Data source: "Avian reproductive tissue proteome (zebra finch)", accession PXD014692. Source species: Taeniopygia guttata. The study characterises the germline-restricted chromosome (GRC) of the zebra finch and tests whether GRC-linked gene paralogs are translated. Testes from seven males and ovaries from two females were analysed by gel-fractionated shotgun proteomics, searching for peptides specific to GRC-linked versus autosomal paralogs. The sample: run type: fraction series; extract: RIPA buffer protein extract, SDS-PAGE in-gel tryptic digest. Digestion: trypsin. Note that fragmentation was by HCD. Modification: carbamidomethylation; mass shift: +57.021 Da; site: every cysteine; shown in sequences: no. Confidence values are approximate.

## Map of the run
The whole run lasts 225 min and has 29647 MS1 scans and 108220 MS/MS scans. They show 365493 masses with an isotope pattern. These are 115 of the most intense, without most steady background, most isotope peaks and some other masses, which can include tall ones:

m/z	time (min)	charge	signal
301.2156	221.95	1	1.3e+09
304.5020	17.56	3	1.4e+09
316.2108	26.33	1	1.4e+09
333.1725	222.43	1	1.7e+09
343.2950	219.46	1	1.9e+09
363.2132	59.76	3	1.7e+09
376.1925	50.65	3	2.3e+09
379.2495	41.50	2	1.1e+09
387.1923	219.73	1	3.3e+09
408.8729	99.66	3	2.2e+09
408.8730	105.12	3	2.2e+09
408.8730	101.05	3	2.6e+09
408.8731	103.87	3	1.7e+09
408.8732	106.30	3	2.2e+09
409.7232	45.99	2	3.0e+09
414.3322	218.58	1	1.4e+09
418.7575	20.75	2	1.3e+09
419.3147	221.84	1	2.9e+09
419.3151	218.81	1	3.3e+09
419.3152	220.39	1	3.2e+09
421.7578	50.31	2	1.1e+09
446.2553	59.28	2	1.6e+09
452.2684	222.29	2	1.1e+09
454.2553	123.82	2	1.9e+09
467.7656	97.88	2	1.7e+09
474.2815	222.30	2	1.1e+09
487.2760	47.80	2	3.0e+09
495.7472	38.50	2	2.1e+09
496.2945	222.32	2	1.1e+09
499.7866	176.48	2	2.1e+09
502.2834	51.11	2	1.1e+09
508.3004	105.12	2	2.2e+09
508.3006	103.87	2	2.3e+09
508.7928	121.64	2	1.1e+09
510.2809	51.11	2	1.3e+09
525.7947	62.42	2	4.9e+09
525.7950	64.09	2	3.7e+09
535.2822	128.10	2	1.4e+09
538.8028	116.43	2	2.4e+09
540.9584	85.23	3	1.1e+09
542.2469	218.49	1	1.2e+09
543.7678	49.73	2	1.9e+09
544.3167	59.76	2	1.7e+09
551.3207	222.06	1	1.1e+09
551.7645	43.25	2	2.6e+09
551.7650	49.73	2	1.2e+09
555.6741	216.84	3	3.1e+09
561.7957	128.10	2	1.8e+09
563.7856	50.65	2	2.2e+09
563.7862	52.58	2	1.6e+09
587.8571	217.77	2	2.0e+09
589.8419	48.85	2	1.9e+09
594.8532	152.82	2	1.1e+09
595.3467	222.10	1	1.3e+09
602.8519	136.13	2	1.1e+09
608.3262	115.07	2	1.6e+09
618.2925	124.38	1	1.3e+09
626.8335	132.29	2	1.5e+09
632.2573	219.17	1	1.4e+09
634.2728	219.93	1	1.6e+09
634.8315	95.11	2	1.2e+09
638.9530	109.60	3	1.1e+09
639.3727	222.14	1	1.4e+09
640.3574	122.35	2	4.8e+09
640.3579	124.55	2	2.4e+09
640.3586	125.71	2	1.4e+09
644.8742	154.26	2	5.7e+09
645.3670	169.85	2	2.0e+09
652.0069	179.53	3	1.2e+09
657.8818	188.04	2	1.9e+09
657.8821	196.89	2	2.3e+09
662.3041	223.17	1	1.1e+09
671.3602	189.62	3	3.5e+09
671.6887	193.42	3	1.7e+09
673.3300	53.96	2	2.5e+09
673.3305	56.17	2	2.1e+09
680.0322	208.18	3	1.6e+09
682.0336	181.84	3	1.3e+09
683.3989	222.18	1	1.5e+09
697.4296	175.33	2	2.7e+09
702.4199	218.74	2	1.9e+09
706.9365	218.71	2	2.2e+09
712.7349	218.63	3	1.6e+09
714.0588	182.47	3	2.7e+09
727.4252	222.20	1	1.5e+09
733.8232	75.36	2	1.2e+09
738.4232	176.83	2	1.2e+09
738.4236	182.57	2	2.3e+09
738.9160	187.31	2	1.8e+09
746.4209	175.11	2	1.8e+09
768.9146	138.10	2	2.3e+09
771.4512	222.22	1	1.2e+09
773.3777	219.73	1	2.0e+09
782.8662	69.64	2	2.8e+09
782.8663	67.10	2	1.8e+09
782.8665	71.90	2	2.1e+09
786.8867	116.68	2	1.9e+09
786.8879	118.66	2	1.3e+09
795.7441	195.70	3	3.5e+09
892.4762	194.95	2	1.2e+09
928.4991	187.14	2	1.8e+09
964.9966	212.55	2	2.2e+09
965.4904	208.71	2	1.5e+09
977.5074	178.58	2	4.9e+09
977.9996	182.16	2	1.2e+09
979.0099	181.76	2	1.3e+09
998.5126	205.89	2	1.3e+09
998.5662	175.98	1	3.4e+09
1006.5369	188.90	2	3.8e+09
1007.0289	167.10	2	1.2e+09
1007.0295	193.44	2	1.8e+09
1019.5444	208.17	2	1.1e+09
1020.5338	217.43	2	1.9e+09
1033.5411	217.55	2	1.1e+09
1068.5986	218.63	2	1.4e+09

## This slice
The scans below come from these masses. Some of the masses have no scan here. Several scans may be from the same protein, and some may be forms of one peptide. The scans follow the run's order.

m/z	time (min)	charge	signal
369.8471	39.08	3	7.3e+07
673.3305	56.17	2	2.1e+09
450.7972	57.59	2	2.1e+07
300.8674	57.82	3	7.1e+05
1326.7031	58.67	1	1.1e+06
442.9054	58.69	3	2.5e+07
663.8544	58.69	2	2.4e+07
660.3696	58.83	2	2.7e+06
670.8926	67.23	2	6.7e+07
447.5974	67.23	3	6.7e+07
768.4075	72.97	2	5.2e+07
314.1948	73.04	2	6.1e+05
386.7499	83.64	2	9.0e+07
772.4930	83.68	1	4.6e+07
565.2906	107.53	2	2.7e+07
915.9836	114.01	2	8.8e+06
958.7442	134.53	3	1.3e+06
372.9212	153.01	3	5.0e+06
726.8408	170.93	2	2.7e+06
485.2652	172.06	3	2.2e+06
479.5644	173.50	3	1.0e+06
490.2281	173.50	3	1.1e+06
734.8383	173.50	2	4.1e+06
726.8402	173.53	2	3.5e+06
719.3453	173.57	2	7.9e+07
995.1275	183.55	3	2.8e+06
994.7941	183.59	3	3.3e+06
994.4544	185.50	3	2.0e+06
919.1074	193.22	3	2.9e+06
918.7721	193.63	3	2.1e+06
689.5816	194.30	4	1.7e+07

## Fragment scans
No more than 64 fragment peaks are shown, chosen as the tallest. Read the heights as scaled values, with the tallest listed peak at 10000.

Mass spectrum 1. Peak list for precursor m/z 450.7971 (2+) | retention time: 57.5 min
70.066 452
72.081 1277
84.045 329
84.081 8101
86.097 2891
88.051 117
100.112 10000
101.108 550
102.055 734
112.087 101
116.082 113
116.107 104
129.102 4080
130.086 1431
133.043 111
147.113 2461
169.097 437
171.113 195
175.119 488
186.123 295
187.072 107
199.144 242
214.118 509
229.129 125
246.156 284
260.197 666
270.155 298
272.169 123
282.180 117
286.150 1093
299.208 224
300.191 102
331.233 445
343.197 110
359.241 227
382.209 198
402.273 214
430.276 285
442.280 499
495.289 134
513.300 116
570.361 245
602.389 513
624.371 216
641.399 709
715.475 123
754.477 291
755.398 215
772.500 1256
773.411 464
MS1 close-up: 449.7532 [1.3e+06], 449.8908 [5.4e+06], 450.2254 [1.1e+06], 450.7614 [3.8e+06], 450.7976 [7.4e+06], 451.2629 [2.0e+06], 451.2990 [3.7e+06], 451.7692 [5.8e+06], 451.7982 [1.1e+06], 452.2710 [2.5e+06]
Sequence: KGLSLAALK (99%)
Fragment matches:
m/z 84.081: Imm-K-NH3
m/z 129.102: y1-H2O
m/z 86.097: Imm-L/I
m/z 147.113: y1
m/z 130.086: y1-NH3
m/z 772.500: y8
m/z 641.399: b7
m/z 260.197: y2
m/z 101.108: a1
m/z 602.389: y6
m/z 442.280: prec-NH3(2+)
m/z 331.233: y3
m/z 169.097: b2-NH3
m/z 186.123: b2
m/z 754.477: b8
m/z 570.361: b6
m/z 299.208: b3
m/z 624.371: b7-NH3
m/z 402.273: y4
m/z 715.475: y7
m/z 282.180: b3-NH3
m/z 343.197: internal SLAA

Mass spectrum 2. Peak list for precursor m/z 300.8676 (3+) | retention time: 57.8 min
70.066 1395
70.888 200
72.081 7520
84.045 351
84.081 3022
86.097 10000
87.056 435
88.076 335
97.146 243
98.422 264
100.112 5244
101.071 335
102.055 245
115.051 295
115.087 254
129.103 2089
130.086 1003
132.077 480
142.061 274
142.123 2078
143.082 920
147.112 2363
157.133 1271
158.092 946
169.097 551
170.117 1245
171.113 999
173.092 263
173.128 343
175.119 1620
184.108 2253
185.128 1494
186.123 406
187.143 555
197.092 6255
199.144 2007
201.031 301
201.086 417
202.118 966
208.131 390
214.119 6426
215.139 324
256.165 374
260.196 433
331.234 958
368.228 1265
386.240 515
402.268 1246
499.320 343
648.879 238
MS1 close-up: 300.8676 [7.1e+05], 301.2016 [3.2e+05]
The same neutral mass as scan 1, in a different charge state and at about the same time. The peaks in common include scan 1's b2, y1, y2, y3 and y4.
Sequence: KGLSLAALK (99%)
Fragment matches:
m/z 86.097: Imm-L/I
m/z 84.081: Imm-K-NH3
m/z 147.112: y1
m/z 129.103: y1-H2O
m/z 368.228: b4-H2O
m/z 402.268: y4
m/z 130.086: y1-NH3
m/z 331.234: y3
m/z 169.097: b2-NH3
m/z 386.240: b4
m/z 260.196: y2
m/z 186.123: b2
m/z 256.165: internal LAA
m/z 499.320: b5

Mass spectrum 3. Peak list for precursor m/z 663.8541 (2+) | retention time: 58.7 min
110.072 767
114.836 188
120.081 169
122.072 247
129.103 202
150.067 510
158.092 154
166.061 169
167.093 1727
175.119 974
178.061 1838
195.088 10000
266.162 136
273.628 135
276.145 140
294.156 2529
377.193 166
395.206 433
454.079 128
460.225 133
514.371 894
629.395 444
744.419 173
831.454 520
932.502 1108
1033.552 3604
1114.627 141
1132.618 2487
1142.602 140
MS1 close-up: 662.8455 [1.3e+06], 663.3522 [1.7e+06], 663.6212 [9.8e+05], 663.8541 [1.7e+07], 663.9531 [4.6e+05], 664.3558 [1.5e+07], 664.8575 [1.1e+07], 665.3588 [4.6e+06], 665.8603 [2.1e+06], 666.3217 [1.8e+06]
Sequence: GHVTTSDDLLLR (99%)
Fragment matches:
m/z 195.088: b2
m/z 1033.552: y9
m/z 294.156: b3
m/z 1132.618: y10
m/z 167.093: a2
m/z 932.502: y8
m/z 175.119: y1
m/z 514.371: y4
m/z 110.072: Imm-H
m/z 831.454: y7
m/z 629.395: y5
m/z 395.206: b4
m/z 744.419: y6
m/z 377.193: b4-H2O
m/z 158.092: y1-NH3
m/z 276.145: b3-H2O
m/z 266.162: a3

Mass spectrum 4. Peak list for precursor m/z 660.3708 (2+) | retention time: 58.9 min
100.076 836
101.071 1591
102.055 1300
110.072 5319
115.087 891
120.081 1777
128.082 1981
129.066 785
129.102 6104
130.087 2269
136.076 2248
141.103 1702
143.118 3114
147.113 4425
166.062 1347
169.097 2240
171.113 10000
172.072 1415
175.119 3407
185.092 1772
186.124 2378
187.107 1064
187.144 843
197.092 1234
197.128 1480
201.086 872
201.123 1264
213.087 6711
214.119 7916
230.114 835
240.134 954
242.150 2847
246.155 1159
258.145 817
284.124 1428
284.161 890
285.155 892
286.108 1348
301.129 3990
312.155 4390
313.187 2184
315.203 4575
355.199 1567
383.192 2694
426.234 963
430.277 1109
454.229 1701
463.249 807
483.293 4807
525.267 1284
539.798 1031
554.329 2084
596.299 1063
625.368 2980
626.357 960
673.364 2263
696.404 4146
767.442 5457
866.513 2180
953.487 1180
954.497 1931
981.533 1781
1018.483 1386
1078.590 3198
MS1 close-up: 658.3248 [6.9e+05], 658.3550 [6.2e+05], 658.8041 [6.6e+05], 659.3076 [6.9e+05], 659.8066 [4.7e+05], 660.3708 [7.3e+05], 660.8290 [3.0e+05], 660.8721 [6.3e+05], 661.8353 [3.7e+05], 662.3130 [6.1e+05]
Sequence: VAAPDVAAAAPAPAK (99%)
Fragment matches:
m/z 171.113: b2
m/z 214.119: internal AAA
m/z 129.102: y1-H2O
m/z 767.442: y9
m/z 483.293: y5
m/z 315.203: y3
m/z 147.113: y1
m/z 312.155: internal PDV
m/z 696.404: y8
m/z 1078.590: y12
m/z 143.118: a2
m/z 625.368: y7
m/z 242.150: b3
m/z 383.192: internal APDV
m/z 130.087: y1-NH3
m/z 313.187: y7(2+)
m/z 866.513: y10
m/z 554.329: y6
m/z 981.533: y11
m/z 454.229: b5
m/z 284.124: internal APD
m/z 525.267: internal PDVAAA
m/z 201.123: y2-NH3
m/z 539.798: y12(2+)
m/z 426.234: a5
m/z 240.134: internal AAP
m/z 285.155: internal AAAA

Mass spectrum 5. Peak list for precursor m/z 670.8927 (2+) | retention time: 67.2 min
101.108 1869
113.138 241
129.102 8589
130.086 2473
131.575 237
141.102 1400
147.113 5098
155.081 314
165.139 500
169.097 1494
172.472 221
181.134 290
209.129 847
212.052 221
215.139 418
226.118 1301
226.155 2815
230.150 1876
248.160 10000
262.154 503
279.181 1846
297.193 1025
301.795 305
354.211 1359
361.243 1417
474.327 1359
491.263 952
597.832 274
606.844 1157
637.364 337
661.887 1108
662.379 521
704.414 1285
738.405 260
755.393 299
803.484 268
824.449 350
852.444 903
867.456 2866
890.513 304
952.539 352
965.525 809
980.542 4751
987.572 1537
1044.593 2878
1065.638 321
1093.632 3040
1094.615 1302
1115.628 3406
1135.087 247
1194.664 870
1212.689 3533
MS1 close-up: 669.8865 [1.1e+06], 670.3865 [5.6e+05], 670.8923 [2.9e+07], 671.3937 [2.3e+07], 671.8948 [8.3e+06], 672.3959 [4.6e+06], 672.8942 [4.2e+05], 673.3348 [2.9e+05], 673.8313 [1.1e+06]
Sequence: KPAGPSVTELITK (99%)
Fragment matches:
m/z 248.160: y2
m/z 129.102: y1-H2O
m/z 147.113: y1
m/z 980.542: b10
m/z 1212.689: y12
m/z 1115.628: y11
m/z 1093.632: b11
m/z 1044.593: y10
m/z 867.456: b9
m/z 226.155: b2
m/z 130.086: y1-NH3
m/z 230.150: y2-H2O
m/z 101.108: a1
m/z 279.181: b3-H2O
m/z 987.572: y9
m/z 169.097: internal PA
m/z 361.243: y3
m/z 141.102: internal PA-CO
m/z 354.211: b4
m/z 474.327: y4
m/z 226.118: internal PAG
m/z 704.414: y6
m/z 606.844: y12(2+)
m/z 661.887: prec-H2O(2+)
m/z 297.193: b3
m/z 1194.664: b12
m/z 209.129: b2-NH3
m/z 662.379: prec-NH3(2+)
m/z 215.139: internal IT
m/z 952.539: a10
m/z 637.364: b7
m/z 155.081: internal GP
m/z 890.513: y8
m/z 597.832: b12(2+)
m/z 803.484: y7
m/z 738.405: b8

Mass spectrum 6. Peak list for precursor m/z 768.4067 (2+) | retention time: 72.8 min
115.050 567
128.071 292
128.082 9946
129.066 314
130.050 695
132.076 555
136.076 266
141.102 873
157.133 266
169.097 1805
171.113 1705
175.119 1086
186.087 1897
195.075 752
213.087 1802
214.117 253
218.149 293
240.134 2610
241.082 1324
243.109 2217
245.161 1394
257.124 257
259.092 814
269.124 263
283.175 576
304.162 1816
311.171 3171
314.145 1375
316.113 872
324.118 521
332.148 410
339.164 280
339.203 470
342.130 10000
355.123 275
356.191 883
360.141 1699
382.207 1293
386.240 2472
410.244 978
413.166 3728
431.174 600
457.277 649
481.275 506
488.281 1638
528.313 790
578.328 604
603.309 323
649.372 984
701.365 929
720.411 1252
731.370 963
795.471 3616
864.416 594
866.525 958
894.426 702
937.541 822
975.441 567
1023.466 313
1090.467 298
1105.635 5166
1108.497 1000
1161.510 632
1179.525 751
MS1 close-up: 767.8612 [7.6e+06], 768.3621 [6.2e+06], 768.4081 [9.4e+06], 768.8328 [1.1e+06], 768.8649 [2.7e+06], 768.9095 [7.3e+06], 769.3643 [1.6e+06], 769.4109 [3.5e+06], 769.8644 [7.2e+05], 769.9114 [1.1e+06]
Sequence: [Acetyl]-SETAPAAAPAVAAPAAK (99%)
Fragment matches:
m/z 342.130: b3-H2O
m/z 1105.635: y13
m/z 413.166: b4-H2O
m/z 795.471: y9
m/z 311.171: internal APAA
m/z 240.134: internal APA
m/z 386.240: y4
m/z 360.141: b3
m/z 241.082: b2-H2O
m/z 937.541: y11
m/z 259.092: b2
m/z 528.313: y6
m/z 130.050: b1
m/z 457.277: y5
m/z 431.174: b4
m/z 339.203: internal APAV
m/z 332.148: a3
m/z 218.149: y2
m/z 214.117: internal AAA

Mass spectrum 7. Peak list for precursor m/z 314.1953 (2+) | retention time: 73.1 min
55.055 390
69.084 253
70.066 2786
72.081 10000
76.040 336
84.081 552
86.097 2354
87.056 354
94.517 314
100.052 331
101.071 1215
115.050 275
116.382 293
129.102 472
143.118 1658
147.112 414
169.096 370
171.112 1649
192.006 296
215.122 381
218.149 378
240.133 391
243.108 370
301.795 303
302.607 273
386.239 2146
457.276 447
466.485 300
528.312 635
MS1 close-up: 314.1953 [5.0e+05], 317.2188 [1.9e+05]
Against scan 6, the neutral mass is about 908.42 Da lighter. Shared peaks include scan 6's y2, y4, y5 and y6.
Sequence: VAAPAAK (98%)
Fragment matches:
m/z 72.081: Imm-V
m/z 70.066: Imm-P
m/z 386.239: y4
m/z 143.118: a2
m/z 171.112: b2
m/z 528.312: y6
m/z 84.081: Imm-K-NH3
m/z 129.102: y1-H2O
m/z 457.276: y5
m/z 147.112: y1
m/z 240.133: internal AAP
m/z 218.149: y2
m/z 169.096: internal AP

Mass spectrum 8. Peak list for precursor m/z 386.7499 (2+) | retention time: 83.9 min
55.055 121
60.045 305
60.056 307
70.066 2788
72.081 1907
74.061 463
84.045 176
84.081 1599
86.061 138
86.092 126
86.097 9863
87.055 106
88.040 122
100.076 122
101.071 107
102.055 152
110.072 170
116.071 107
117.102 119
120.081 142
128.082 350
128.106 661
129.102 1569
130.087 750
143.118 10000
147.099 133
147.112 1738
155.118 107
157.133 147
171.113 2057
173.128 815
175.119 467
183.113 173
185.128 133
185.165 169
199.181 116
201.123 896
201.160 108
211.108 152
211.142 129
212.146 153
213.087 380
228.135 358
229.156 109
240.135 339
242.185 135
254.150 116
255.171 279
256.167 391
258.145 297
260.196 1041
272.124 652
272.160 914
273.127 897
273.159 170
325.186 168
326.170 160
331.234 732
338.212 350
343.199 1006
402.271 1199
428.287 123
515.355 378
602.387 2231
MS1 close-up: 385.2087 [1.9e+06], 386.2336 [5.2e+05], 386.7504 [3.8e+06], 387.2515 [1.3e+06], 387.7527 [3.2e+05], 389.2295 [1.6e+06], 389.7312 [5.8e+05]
Compared with scan 1, this peptide measures about 128.09 Da lighter. Recurring here: that scan's y1, y2, y3, y4 and y6. Moved by the same mass: that scan's b3 to 171.113 (b2 here).
Sequence: GLSLAALK (99%)
Fragment matches:
m/z 143.118: a2
m/z 86.097: Imm-L/I
m/z 602.387: y6
m/z 171.113: b2
m/z 147.112: y1
m/z 84.081: Imm-K-NH3
m/z 129.102: y1-H2O
m/z 402.271: y4
m/z 260.196: y2
m/z 343.199: internal SLAA
m/z 272.160: internal SLA
m/z 201.123: internal LS
m/z 173.128: internal LS-CO
m/z 130.087: y1-NH3
m/z 331.234: y3
m/z 256.167: internal LAA
m/z 515.355: y5
m/z 240.135: b3-H2O
m/z 60.045: Imm-S
m/z 258.145: b3
m/z 183.113: internal LS-H2O
m/z 157.133: internal LA-CO
m/z 242.185: y2-H2O
m/z 185.128: internal LA
m/z 254.150: internal SLA-H2O

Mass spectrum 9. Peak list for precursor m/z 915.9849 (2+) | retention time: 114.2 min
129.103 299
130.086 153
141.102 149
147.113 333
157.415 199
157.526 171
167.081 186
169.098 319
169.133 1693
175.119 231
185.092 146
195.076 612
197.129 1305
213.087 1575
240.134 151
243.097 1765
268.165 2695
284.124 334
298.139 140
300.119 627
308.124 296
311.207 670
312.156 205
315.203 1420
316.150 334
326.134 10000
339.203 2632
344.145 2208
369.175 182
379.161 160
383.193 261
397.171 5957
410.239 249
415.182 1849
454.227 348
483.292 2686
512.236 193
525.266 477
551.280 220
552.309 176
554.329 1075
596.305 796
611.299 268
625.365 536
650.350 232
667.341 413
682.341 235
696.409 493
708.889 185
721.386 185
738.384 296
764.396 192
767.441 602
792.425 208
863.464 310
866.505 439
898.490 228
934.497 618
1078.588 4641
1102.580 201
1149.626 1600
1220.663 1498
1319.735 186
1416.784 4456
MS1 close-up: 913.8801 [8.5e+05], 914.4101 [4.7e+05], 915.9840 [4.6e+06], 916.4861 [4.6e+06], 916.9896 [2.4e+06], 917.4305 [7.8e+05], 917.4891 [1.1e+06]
Against scan 4, this peptide measures about 511.23 Da heavier. Recurring here: that scan's y3, y5, y6, y7, y8, y9, y10 and y12. Shifted by that mass: scan 4's b2 to 682.341 (b7 here).
Sequence: [Acetyl]-AETAPVAAPDVAAAAPAPAK (99%)
Fragment matches:
m/z 326.134: b3-H2O
m/z 397.171: b4-H2O
m/z 1078.588: y12
m/z 1416.784: y16
m/z 268.165: internal APV
m/z 483.292: y5
m/z 339.203: internal APVA
m/z 344.145: b3
m/z 415.182: b4
m/z 243.097: b2
m/z 169.133: internal PV-CO
m/z 1149.626: y13
m/z 213.087: internal PD
m/z 1220.663: y14
m/z 315.203: y3
m/z 197.129: internal PV
m/z 554.329: y6
m/z 767.441: y9
m/z 625.365: y7
m/z 696.409: y8
m/z 525.266: internal PDVAAA
m/z 866.505: y10
m/z 454.227: internal PDVAA
m/z 316.150: a3
m/z 284.124: internal APD
m/z 147.113: y1
m/z 169.098: internal AP
m/z 129.103: y1-H2O
m/z 611.299: b6
m/z 383.193: internal APDV
m/z 682.341: b7
m/z 551.280: internal PVAAPD
m/z 312.156: internal PDV
m/z 512.236: b5
m/z 1319.735: y15
m/z 708.889: y16(2+)
m/z 130.086: y1-NH3
m/z 240.134: internal AAP
m/z 141.102: internal AP-CO
m/z 185.092: internal PD-CO

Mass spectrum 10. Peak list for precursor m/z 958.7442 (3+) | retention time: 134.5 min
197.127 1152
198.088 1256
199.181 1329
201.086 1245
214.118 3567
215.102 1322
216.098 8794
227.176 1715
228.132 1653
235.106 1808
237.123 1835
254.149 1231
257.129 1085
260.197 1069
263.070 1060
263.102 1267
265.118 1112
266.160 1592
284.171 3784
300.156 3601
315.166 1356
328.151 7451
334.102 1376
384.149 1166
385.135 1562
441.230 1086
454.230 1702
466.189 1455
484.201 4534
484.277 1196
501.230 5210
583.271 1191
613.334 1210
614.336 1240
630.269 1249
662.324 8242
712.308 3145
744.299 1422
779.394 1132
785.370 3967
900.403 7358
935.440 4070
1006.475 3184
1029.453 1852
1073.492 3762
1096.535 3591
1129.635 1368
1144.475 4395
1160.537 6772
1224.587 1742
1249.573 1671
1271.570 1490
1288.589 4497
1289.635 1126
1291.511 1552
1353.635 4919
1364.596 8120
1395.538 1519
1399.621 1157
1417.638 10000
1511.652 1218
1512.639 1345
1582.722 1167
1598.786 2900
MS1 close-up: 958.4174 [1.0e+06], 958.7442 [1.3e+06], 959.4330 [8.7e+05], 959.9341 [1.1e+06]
Sequence: none found

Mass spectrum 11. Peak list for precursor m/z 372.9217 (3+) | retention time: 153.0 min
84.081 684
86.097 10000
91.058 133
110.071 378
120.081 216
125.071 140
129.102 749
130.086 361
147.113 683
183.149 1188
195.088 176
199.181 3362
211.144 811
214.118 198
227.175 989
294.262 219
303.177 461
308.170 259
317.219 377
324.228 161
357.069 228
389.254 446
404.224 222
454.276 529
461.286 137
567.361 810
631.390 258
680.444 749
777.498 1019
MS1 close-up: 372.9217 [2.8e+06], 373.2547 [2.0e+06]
Sequence: LLLPLLHGLK (99%)
Fragment matches:
m/z 86.097: Imm-L/I
m/z 199.181: a2
m/z 183.149: internal LP-CO
m/z 777.498: y7
m/z 227.175: b2
m/z 211.144: internal LP
m/z 567.361: y5
m/z 129.102: y1-H2O
m/z 680.444: y6
m/z 84.081: Imm-K-NH3
m/z 147.113: y1
m/z 454.276: y4
m/z 389.254: y7(2+)
m/z 110.071: Imm-H
m/z 317.219: y3
m/z 130.086: y1-NH3
m/z 308.170: internal LHG
m/z 631.390: internal PLLHGL
m/z 195.088: internal HG
m/z 324.228: internal LLP
m/z 461.286: internal PLLH

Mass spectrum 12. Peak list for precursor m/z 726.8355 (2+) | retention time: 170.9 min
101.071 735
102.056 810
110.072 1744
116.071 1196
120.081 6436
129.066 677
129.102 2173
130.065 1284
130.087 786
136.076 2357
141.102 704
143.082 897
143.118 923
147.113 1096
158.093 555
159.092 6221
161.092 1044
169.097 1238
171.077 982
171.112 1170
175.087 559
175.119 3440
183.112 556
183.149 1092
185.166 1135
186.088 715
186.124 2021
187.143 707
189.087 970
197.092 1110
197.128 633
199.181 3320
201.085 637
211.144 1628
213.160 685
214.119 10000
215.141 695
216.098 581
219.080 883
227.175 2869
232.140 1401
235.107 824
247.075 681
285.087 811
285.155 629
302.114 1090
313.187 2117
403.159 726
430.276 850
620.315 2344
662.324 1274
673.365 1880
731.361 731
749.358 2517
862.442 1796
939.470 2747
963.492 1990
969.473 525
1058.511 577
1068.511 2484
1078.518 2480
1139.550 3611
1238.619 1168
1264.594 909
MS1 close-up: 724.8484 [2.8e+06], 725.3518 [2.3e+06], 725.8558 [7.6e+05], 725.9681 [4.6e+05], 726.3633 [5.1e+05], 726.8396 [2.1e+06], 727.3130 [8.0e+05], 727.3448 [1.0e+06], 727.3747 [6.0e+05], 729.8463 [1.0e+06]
Sequence: STWDTLESW[Oxidation]VGR (70%)
Fragment matches:
m/z 159.092: Imm-W
m/z 175.119: y1
m/z 749.358: y6
m/z 1078.518: y9
m/z 620.315: y5
m/z 963.492: y8
m/z 862.442: y7
m/z 232.140: y2
m/z 161.092: a2
m/z 171.077: b2-H2O
m/z 189.087: b2
m/z 1264.594: y10
m/z 102.056: Imm-E
m/z 403.159: internal TWD
m/z 158.093: y1-NH3

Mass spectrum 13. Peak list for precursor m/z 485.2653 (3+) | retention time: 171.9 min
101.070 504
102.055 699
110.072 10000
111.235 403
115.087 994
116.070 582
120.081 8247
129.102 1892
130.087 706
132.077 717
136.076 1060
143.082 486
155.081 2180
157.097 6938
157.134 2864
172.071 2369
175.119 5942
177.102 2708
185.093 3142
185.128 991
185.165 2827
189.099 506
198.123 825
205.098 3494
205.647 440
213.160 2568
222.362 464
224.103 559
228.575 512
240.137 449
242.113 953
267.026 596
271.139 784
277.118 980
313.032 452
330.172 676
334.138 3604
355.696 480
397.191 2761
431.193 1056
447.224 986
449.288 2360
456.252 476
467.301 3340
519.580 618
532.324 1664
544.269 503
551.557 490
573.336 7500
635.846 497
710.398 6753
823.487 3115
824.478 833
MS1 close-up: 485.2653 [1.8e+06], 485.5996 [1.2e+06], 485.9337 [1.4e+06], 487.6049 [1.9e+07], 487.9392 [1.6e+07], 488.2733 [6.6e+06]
Sequence: SPGFEIIHGLLDR (99%)
Fragment matches:
m/z 110.072: Imm-H
m/z 120.081: Imm-F
m/z 573.336: y5
m/z 157.097: a2
m/z 710.398: y6
m/z 175.119: y1
m/z 334.138: internal GFE
m/z 205.098: internal GF
m/z 185.093: b2
m/z 823.487: y7
m/z 177.102: internal GF-CO
m/z 155.081: internal PG
m/z 431.193: internal PGFE
m/z 447.224: internal GFEI
m/z 277.118: internal FE
m/z 242.113: b3
m/z 102.055: Imm-E
m/z 224.103: b3-H2O
m/z 355.696: y6(2+)
m/z 456.252: y12(3+)

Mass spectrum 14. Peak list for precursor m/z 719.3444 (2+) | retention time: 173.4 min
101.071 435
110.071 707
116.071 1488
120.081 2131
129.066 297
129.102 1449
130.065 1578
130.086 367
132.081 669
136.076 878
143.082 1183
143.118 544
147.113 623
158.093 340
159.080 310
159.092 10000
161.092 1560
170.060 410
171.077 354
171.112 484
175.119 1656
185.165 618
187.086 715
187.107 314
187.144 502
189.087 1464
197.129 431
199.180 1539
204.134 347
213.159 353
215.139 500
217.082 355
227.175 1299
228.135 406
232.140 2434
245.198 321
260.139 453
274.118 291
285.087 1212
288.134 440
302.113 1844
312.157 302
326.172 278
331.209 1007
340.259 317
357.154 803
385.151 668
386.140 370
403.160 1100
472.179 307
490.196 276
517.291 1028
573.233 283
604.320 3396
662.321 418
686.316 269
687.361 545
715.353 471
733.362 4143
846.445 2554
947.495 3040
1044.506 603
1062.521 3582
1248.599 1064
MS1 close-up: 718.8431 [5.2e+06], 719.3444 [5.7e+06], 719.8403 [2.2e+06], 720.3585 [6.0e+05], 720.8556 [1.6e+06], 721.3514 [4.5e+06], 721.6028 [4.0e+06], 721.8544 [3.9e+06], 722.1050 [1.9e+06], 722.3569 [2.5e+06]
Sequence: STWDTLESWVGR picked at isotope +1 (99%)
Fragment matches:
m/z 159.092: Imm-W
m/z 733.362: y6
m/z 1062.521: y9
m/z 604.320: y5
m/z 947.495: y8
m/z 846.445: y7
m/z 232.140: y2
m/z 302.113: internal WD
m/z 175.119: y1
m/z 161.092: a2
m/z 189.087: b2
m/z 403.160: internal TWD
m/z 1248.599: y10
m/z 517.291: y4
m/z 331.209: y3
m/z 357.154: b3-H2O
m/z 385.151: internal TWD-H2O
m/z 1044.506: y9-H2O
m/z 187.144: internal TL-CO
m/z 215.139: internal TL
m/z 715.353: y6-H2O
m/z 260.139: internal TW-CO
m/z 288.134: internal TW
m/z 197.129: internal TL-H2O
m/z 217.082: internal DT
m/z 171.077: b2-H2O
m/z 158.093: y1-NH3
m/z 472.179: b4-H2O
m/z 274.118: internal SW
m/z 573.233: b5-H2O
m/z 490.196: b4
m/z 686.316: b6-H2O

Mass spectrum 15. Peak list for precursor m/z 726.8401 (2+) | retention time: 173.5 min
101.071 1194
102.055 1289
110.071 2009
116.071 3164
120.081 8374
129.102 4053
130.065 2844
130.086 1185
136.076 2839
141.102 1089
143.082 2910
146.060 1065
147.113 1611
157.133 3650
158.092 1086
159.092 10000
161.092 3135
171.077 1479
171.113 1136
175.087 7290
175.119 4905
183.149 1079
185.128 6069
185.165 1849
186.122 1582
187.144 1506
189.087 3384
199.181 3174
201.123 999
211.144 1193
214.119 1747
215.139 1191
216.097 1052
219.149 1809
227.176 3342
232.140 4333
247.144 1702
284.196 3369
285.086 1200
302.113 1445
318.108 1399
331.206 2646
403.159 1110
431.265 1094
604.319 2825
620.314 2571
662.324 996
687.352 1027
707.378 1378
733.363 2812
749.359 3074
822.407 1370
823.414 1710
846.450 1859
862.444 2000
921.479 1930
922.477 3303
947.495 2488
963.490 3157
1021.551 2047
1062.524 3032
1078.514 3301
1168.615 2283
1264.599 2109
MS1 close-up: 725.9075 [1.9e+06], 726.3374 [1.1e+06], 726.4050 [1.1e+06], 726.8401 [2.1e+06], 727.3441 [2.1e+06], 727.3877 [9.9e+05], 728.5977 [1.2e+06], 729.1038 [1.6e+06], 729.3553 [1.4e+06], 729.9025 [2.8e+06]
Sequence: STW[Oxidation]DTLESWVGR (40%) or STWDTLESW[Oxidation]VGR (30%)
Fragment matches (best match):
m/z 159.092: Imm-W
m/z 175.119: y1
m/z 232.140: y2
m/z 189.087: b2
m/z 161.092: a2
m/z 1062.524: y9
m/z 604.319: y5
m/z 733.363: y6
m/z 331.206: y3
m/z 947.495: y8
m/z 1264.599: y10
m/z 846.450: y7
m/z 171.077: b2-H2O
m/z 102.055: Imm-E
m/z 403.159: internal ESW
m/z 158.092: y1-NH3

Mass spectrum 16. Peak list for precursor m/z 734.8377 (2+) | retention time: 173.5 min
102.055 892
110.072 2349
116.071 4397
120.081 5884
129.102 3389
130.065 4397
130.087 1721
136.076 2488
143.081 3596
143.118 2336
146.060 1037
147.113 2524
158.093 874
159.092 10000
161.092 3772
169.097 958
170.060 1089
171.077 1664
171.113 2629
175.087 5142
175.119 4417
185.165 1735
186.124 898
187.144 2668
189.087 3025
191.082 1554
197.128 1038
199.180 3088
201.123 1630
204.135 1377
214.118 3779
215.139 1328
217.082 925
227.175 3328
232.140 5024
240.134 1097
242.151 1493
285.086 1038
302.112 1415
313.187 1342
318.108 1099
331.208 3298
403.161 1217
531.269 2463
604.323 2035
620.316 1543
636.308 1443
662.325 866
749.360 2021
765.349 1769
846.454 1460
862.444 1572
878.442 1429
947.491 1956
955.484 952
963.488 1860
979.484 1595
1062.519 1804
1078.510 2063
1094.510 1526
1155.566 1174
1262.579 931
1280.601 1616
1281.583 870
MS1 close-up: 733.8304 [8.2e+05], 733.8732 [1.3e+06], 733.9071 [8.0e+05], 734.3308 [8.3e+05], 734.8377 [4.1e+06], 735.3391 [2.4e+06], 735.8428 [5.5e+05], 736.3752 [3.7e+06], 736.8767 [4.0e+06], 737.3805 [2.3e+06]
Sequence: STWDTLESW[Dioxidation]VGR (85%)
Fragment matches:
m/z 159.092: Imm-W
m/z 232.140: y2
m/z 175.119: y1
m/z 161.092: a2
m/z 331.208: y3
m/z 189.087: b2
m/z 531.269: y4-H2O
m/z 765.349: y6
m/z 171.077: b2-H2O
m/z 979.484: y8
m/z 1094.510: y9
m/z 636.308: y5
m/z 878.442: y7
m/z 403.161: internal TWD
m/z 1262.579: y10-H2O
m/z 102.055: Imm-E
m/z 158.093: y1-NH3

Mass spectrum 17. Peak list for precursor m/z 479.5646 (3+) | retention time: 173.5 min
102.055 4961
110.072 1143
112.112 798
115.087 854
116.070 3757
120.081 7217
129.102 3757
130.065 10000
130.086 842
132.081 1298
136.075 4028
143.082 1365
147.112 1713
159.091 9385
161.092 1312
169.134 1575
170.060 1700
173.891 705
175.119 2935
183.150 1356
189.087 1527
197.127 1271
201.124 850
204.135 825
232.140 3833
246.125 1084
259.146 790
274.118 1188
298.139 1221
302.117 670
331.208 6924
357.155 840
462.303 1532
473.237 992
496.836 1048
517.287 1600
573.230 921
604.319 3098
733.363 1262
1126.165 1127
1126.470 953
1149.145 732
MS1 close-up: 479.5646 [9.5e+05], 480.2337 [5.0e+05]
Compared with scan 16, the neutral mass is about 31.99 Da lighter. Recurring here: scan 16's b2, y1, y2 and y3. Moved by the same mass: scan 16's y5 to 604.319, y6 to 733.363.
Sequence: STWDTLESWVGR (99%)
Fragment matches:
m/z 159.091: Imm-W
m/z 331.208: y3
m/z 102.055: Imm-E
m/z 232.140: y2
m/z 604.319: y5
m/z 175.119: y1
m/z 517.287: y4
m/z 189.087: b2
m/z 161.092: a2
m/z 733.363: y6
m/z 573.230: b5-H2O
m/z 357.155: b3-H2O
m/z 259.146: y4(2+)

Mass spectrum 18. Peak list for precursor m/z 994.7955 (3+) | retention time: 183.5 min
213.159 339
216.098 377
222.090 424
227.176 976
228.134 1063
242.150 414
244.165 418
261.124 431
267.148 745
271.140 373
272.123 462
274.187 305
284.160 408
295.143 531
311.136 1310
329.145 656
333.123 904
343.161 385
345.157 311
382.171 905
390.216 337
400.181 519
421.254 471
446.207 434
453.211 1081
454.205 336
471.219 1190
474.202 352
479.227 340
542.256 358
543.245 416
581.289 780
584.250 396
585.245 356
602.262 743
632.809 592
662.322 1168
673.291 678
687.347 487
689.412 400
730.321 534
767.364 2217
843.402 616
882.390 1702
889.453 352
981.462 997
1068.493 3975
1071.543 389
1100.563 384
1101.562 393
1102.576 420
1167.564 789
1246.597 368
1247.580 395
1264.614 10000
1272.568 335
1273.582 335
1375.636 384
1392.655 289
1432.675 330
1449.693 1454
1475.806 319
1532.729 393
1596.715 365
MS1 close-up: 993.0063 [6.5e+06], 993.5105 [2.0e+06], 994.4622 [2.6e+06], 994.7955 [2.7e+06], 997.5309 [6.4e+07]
Sequence: EAQAAMAGLN[Deamidated]GQELM[Oxidation]GQPVSVDWCFVR picked at isotope +1 (60%) or EAQAAMAGLNGQELM[Oxidation]GQPVSVDWCFVR picked at isotope +2 (25%) or EAQAAMAGLNGQ[Deamidated]ELM[Oxidation]GQPVSVDWCFVR picked at isotope +1 (5%)
Fragment matches (best match):
m/z 1264.614: y10
m/z 1068.493: y8
m/z 767.364: y5
m/z 882.390: y6
m/z 1449.693: y12
m/z 311.136: b3-H2O
m/z 471.219: b5
m/z 453.211: b5-H2O
m/z 981.462: y7
m/z 382.171: b4-H2O
m/z 333.123: internal M[Oxidation]GQ
m/z 1167.564: y9
m/z 581.289: y4
m/z 602.262: b6
m/z 673.291: b7
m/z 329.145: b3
m/z 843.402: b9
m/z 632.809: y10(2+)
m/z 730.321: b8
m/z 400.181: b4
m/z 421.254: y3
m/z 446.207: internal LM[Oxidation]GQ
m/z 261.124: internal LM[Oxidation]
m/z 242.150: internal AGL
m/z 284.160: internal PVS
m/z 584.250: b6-H2O
m/z 1247.580: y10-NH3
m/z 1532.729: y13-CH4SO
m/z 343.161: internal GLN[Deamidated]G
m/z 1375.636: y11-NH3
m/z 271.140: internal AQA
m/z 1246.597: y10-H2O
m/z 1596.715: y13
m/z 1273.582: b13 13C
m/z 1272.568: b13
m/z 1432.675: y12-NH3
m/z 345.157: internal AAMA
m/z 274.187: y2
m/z 1392.655: y11

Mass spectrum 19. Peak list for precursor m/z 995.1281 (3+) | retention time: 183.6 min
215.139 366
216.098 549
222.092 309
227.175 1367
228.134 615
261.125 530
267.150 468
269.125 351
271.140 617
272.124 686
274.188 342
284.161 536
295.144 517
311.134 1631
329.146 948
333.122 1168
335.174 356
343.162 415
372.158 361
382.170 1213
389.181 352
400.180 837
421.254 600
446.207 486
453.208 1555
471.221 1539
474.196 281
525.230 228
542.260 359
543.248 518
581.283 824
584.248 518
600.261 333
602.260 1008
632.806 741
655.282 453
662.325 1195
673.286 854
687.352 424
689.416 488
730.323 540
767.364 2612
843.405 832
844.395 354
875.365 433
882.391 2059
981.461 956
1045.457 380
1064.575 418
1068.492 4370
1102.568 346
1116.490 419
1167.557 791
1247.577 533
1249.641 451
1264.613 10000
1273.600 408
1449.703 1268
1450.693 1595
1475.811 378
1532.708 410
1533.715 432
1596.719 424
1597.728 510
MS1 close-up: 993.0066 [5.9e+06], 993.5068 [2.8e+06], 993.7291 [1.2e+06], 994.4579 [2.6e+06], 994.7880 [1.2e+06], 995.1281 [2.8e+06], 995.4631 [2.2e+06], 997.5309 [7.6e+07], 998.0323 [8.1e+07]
Sequence: EAQAAMAGLN[Deamidated]GQELM[Oxidation]GQPVSVDWCFVR picked at isotope +2 (75%) or EAQAAMAGLNGQELM[Oxidation]GQPVSVDWCFVR picked at isotope +3 (10%)
Fragment matches (best match):
m/z 1264.613: y10
m/z 1068.492: y8
m/z 767.364: y5
m/z 882.391: y6
m/z 311.134: b3-H2O
m/z 453.208: b5-H2O
m/z 471.221: b5
m/z 1449.703: y12
m/z 382.170: b4-H2O
m/z 333.122: internal M[Oxidation]GQ
m/z 602.260: b6
m/z 981.461: y7
m/z 329.146: b3
m/z 673.286: b7
m/z 400.180: b4
m/z 843.405: b9
m/z 581.283: y4
m/z 1167.557: y9
m/z 632.806: y10(2+)
m/z 271.140: internal AQA
m/z 421.254: y3
m/z 730.323: b8
m/z 284.161: internal PVS
m/z 1247.577: y10-NH3
m/z 261.125: internal LM[Oxidation]
m/z 584.248: b6-H2O
m/z 1597.728: y13 13C
m/z 446.207: internal LM[Oxidation]GQ
m/z 655.282: b7-H2O
m/z 1596.719: y13
m/z 343.162: internal GLN[Deamidated]G
m/z 274.188: y2

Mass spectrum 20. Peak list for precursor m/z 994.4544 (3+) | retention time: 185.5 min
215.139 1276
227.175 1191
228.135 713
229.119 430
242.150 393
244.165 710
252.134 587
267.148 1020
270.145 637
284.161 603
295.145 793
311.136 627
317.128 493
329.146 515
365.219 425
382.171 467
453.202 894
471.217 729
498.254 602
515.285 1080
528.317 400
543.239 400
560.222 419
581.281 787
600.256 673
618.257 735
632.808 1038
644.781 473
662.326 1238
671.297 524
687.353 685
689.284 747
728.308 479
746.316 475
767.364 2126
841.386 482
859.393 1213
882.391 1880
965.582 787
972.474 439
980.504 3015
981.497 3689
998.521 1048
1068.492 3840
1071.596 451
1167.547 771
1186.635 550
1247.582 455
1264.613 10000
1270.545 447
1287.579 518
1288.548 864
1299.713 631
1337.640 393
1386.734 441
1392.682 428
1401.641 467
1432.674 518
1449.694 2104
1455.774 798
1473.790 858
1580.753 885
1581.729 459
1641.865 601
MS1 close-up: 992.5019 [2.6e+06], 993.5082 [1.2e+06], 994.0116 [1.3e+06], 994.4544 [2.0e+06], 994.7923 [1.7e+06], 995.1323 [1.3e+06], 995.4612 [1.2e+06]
Sequence: EAQAAM[Oxidation]AGLN[Deamidated]GQELMGQPVSVDWCFVR (85%)
Fragment matches:
m/z 1264.613: y10
m/z 1068.492: y8
m/z 767.364: y5
m/z 1449.694: y12
m/z 882.391: y6
m/z 859.393: b9
m/z 632.808: y10(2+)
m/z 453.202: b5-H2O
m/z 1580.753: y13
m/z 1288.548: b13
m/z 581.281: y4
m/z 1167.547: y9
m/z 689.284: b7
m/z 618.257: b6
m/z 471.217: b5
m/z 600.256: b6-H2O
m/z 311.136: b3-H2O
m/z 284.161: internal PVS
m/z 498.254: internal PVSVD
m/z 1432.674: y12-NH3
m/z 329.146: b3
m/z 317.128: internal MGQ
m/z 841.386: b9-H2O
m/z 728.308: b8-H2O
m/z 746.316: b8
m/z 382.171: b4-H2O
m/z 1401.641: b14
m/z 1247.582: y10-NH3
m/z 1270.545: b13-H2O
m/z 229.119: internal LN[Deamidated]
m/z 1392.682: y11
m/z 242.150: internal AGL
m/z 1337.640: b14-CH4SO

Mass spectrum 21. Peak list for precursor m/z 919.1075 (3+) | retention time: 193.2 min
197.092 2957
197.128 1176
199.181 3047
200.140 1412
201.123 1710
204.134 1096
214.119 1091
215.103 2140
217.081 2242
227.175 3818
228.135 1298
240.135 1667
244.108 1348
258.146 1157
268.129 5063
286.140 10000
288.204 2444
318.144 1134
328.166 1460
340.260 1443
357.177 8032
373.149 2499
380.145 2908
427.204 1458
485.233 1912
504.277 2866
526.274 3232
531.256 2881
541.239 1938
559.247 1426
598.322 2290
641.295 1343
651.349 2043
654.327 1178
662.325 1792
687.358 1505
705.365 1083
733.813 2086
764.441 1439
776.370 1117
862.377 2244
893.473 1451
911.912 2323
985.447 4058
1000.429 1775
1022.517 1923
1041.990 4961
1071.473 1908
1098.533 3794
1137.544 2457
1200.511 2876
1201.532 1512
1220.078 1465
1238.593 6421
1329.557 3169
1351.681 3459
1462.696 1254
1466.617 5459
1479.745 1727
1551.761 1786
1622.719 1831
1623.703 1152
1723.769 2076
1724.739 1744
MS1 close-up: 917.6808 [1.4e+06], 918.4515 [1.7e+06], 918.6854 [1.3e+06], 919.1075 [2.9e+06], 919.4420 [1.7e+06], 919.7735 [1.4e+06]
Sequence: SVEGWILFVTGVHEEATEEDVHDR picked at isotope +1 (99%)
Fragment matches:
m/z 286.140: internal VEG
m/z 1466.617: y12
m/z 268.129: internal VEG-H2O
m/z 1041.990: y18(2+)
m/z 985.447: y17(2+)
m/z 1098.533: y19(2+)
m/z 526.274: y4
m/z 1329.557: y11
m/z 531.256: a5
m/z 1200.511: y10
m/z 373.149: internal EGW
m/z 911.912: y16(2+)
m/z 862.377: y15(2+)
m/z 733.813: y12(2+)
m/z 1723.769: y15
m/z 541.239: b5-H2O
m/z 1071.473: y9
m/z 1622.719: y14
m/z 1000.429: y8
m/z 240.135: internal VTG-H2O
m/z 1220.078: y21(2+)
m/z 427.204: y3
m/z 559.247: b5
m/z 641.295: y5
m/z 654.327: b6-H2O
m/z 258.146: internal VTG

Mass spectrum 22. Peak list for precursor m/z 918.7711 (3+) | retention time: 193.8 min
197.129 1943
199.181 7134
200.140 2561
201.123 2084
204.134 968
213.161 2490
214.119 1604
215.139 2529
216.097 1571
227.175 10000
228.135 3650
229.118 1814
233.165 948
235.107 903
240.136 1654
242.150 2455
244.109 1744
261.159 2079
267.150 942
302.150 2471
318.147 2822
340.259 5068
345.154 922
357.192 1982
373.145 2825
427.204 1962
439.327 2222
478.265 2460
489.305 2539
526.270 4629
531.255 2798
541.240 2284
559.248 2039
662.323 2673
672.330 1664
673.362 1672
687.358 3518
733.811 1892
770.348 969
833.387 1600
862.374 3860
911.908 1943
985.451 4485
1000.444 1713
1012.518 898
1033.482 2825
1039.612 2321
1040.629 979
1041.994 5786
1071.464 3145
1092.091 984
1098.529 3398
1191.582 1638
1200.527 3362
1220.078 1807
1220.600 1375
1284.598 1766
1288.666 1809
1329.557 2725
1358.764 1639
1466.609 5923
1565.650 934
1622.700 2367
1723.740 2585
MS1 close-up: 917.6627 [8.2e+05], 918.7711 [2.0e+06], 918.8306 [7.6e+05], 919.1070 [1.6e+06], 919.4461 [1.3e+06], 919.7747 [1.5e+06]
Sequence: SVEGWILFVTGVHEEATEEDVHDR (99%)
Fragment matches:
m/z 227.175: internal IL
m/z 199.181: internal IL-CO
m/z 1466.609: y12
m/z 1041.994: y18(2+)
m/z 526.270: y4
m/z 985.451: y17(2+)
m/z 862.374: y15(2+)
m/z 1098.529: y19(2+)
m/z 1200.527: y10
m/z 1071.464: y9
m/z 1033.482: y18-NH3(2+)
m/z 531.255: a5
m/z 1329.557: y11
m/z 1723.740: y15
m/z 1622.700: y14
m/z 541.240: b5-H2O
m/z 201.123: internal VT
m/z 261.159: internal LF
m/z 559.248: b5
m/z 357.192: internal GWI
m/z 427.204: y3
m/z 911.908: y16(2+)
m/z 733.811: y12(2+)
m/z 229.118: internal VE
m/z 1220.078: y21(2+)
m/z 1284.598: y22(2+)
m/z 244.109: internal GW
m/z 1000.444: y8
m/z 672.330: b6
m/z 1191.582: y20(2+)
m/z 770.348: y6
m/z 233.165: internal LF-CO

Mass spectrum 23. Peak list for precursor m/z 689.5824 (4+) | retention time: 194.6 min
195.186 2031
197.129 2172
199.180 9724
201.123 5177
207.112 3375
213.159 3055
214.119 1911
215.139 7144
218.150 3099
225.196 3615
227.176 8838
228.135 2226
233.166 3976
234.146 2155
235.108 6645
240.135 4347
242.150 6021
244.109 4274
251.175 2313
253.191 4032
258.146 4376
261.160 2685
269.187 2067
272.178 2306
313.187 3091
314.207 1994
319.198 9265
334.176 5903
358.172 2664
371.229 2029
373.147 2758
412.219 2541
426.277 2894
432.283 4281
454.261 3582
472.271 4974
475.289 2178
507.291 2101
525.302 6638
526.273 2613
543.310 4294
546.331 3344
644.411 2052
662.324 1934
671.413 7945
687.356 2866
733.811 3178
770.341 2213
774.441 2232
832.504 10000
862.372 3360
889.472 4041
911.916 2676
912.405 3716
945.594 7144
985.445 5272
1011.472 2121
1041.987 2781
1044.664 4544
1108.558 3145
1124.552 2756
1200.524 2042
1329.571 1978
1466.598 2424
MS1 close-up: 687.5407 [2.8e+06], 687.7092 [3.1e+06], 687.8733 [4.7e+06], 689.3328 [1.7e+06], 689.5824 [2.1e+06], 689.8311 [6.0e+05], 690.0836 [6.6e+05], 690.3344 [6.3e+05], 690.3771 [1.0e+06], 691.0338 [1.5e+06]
Sequence: SVEGWILFVTGVHEEATEEDVHDR picked at isotope +1 (90%)
Fragment matches:
m/z 985.445: y17(2+)
m/z 862.372: y15(2+)
m/z 733.811: y12(2+)
m/z 1041.987: y18(2+)
m/z 911.916: y16(2+)
m/z 526.273: y4
m/z 1466.598: y12
m/z 770.341: y6
m/z 1200.524: y10
m/z 1329.571: y11

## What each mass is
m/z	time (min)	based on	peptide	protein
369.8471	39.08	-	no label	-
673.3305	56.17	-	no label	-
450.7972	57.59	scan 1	KGLSLAALK	H15 domain-containing protein (H0ZGA3)
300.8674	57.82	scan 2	KGLSLAALK	H15 domain-containing protein (H0ZGA3)
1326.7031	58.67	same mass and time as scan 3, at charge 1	GHVTTSDDLLLR	TMEM109
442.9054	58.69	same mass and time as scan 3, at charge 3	GHVTTSDDLLLR	TMEM109
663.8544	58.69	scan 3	GHVTTSDDLLLR	TMEM109
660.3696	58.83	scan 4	VAAPDVAAAAPAPAK	H15 domain-containing protein (H0ZGA3)
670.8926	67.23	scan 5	KPAGPSVTELITK	H15 domain-containing protein (H0ZGA3)
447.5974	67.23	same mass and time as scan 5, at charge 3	KPAGPSVTELITK	H15 domain-containing protein (H0ZGA3)
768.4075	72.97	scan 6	[Acetyl]-SETAPAAAPAVAAPAAK	a variant or close relative of H15 domain-containing protein (H0ZGA3)
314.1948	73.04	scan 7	VAAPAAK	a variant or close relative of H15 domain-containing protein (H0ZGA3)
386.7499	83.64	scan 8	GLSLAALK	H15 domain-containing protein (H0ZGA3)
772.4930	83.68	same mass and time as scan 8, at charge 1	GLSLAALK	H15 domain-containing protein (H0ZGA3)
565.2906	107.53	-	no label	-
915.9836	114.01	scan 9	[Acetyl]-AETAPVAAPDVAAAAPAPAK	H15 domain-containing protein (H0ZGA3)
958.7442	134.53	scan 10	no label	-
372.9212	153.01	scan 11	LLLPLLHGLK	TMEM109
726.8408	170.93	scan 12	STWDTLESW[Oxidation]VGR (uncertain)	TMEM109, if the peptide is right
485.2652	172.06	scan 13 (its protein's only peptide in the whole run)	SPGFEIIHGLLDR	FARSB (rests on one peptide)
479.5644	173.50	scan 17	STWDTLESWVGR	TMEM109
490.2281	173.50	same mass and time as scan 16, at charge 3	STWDTLESW[Dioxidation]VGR	TMEM109
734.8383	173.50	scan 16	STWDTLESW[Dioxidation]VGR	TMEM109
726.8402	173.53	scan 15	STW[Oxidation]DTLESWVGR (only a guess)	TMEM109, if the peptide is right
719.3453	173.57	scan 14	STWDTLESWVGR picked at isotope +1	TMEM109
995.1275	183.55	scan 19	EAQAAMAGLN[Deamidated]GQELM[Oxidation]GQPVSVDWCFVR picked at isotope +2 (uncertain)	RBM8A
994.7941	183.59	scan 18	EAQAAMAGLN[Deamidated]GQELM[Oxidation]GQPVSVDWCFVR picked at isotope +1 (uncertain)	RBM8A
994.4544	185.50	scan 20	EAQAAM[Oxidation]AGLN[Deamidated]GQELMGQPVSVDWCFVR	RBM8A
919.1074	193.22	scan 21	SVEGWILFVTGVHEEATEEDVHDR picked at isotope +1	RBM8A
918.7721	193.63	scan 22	SVEGWILFVTGVHEEATEEDVHDR	RBM8A
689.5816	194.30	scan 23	SVEGWILFVTGVHEEATEEDVHDR picked at isotope +1	RBM8A

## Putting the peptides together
- Scans 1, 2, 4, 5, 6, 7, 8 and 9: 7 peptides of H15 domain-containing protein (H0ZGA3) or of its close relatives.
- Scans 3, 11, 14, 16 and 17: 3 peptides of Transmembrane protein 109 (TMEM109, H0Z7G5). These scans cover residues 37-48, 52-63 and 143-152 of its 228 residues. Scans 12 and 15 may belong here too.
- Scans 18, 19, 20, 21, 22 and 23: 2 peptides of RNA-binding protein 8A (RBM8A, H0Z1Z8). These scans cover residues 94-117 and 151-177 of its 199 residues.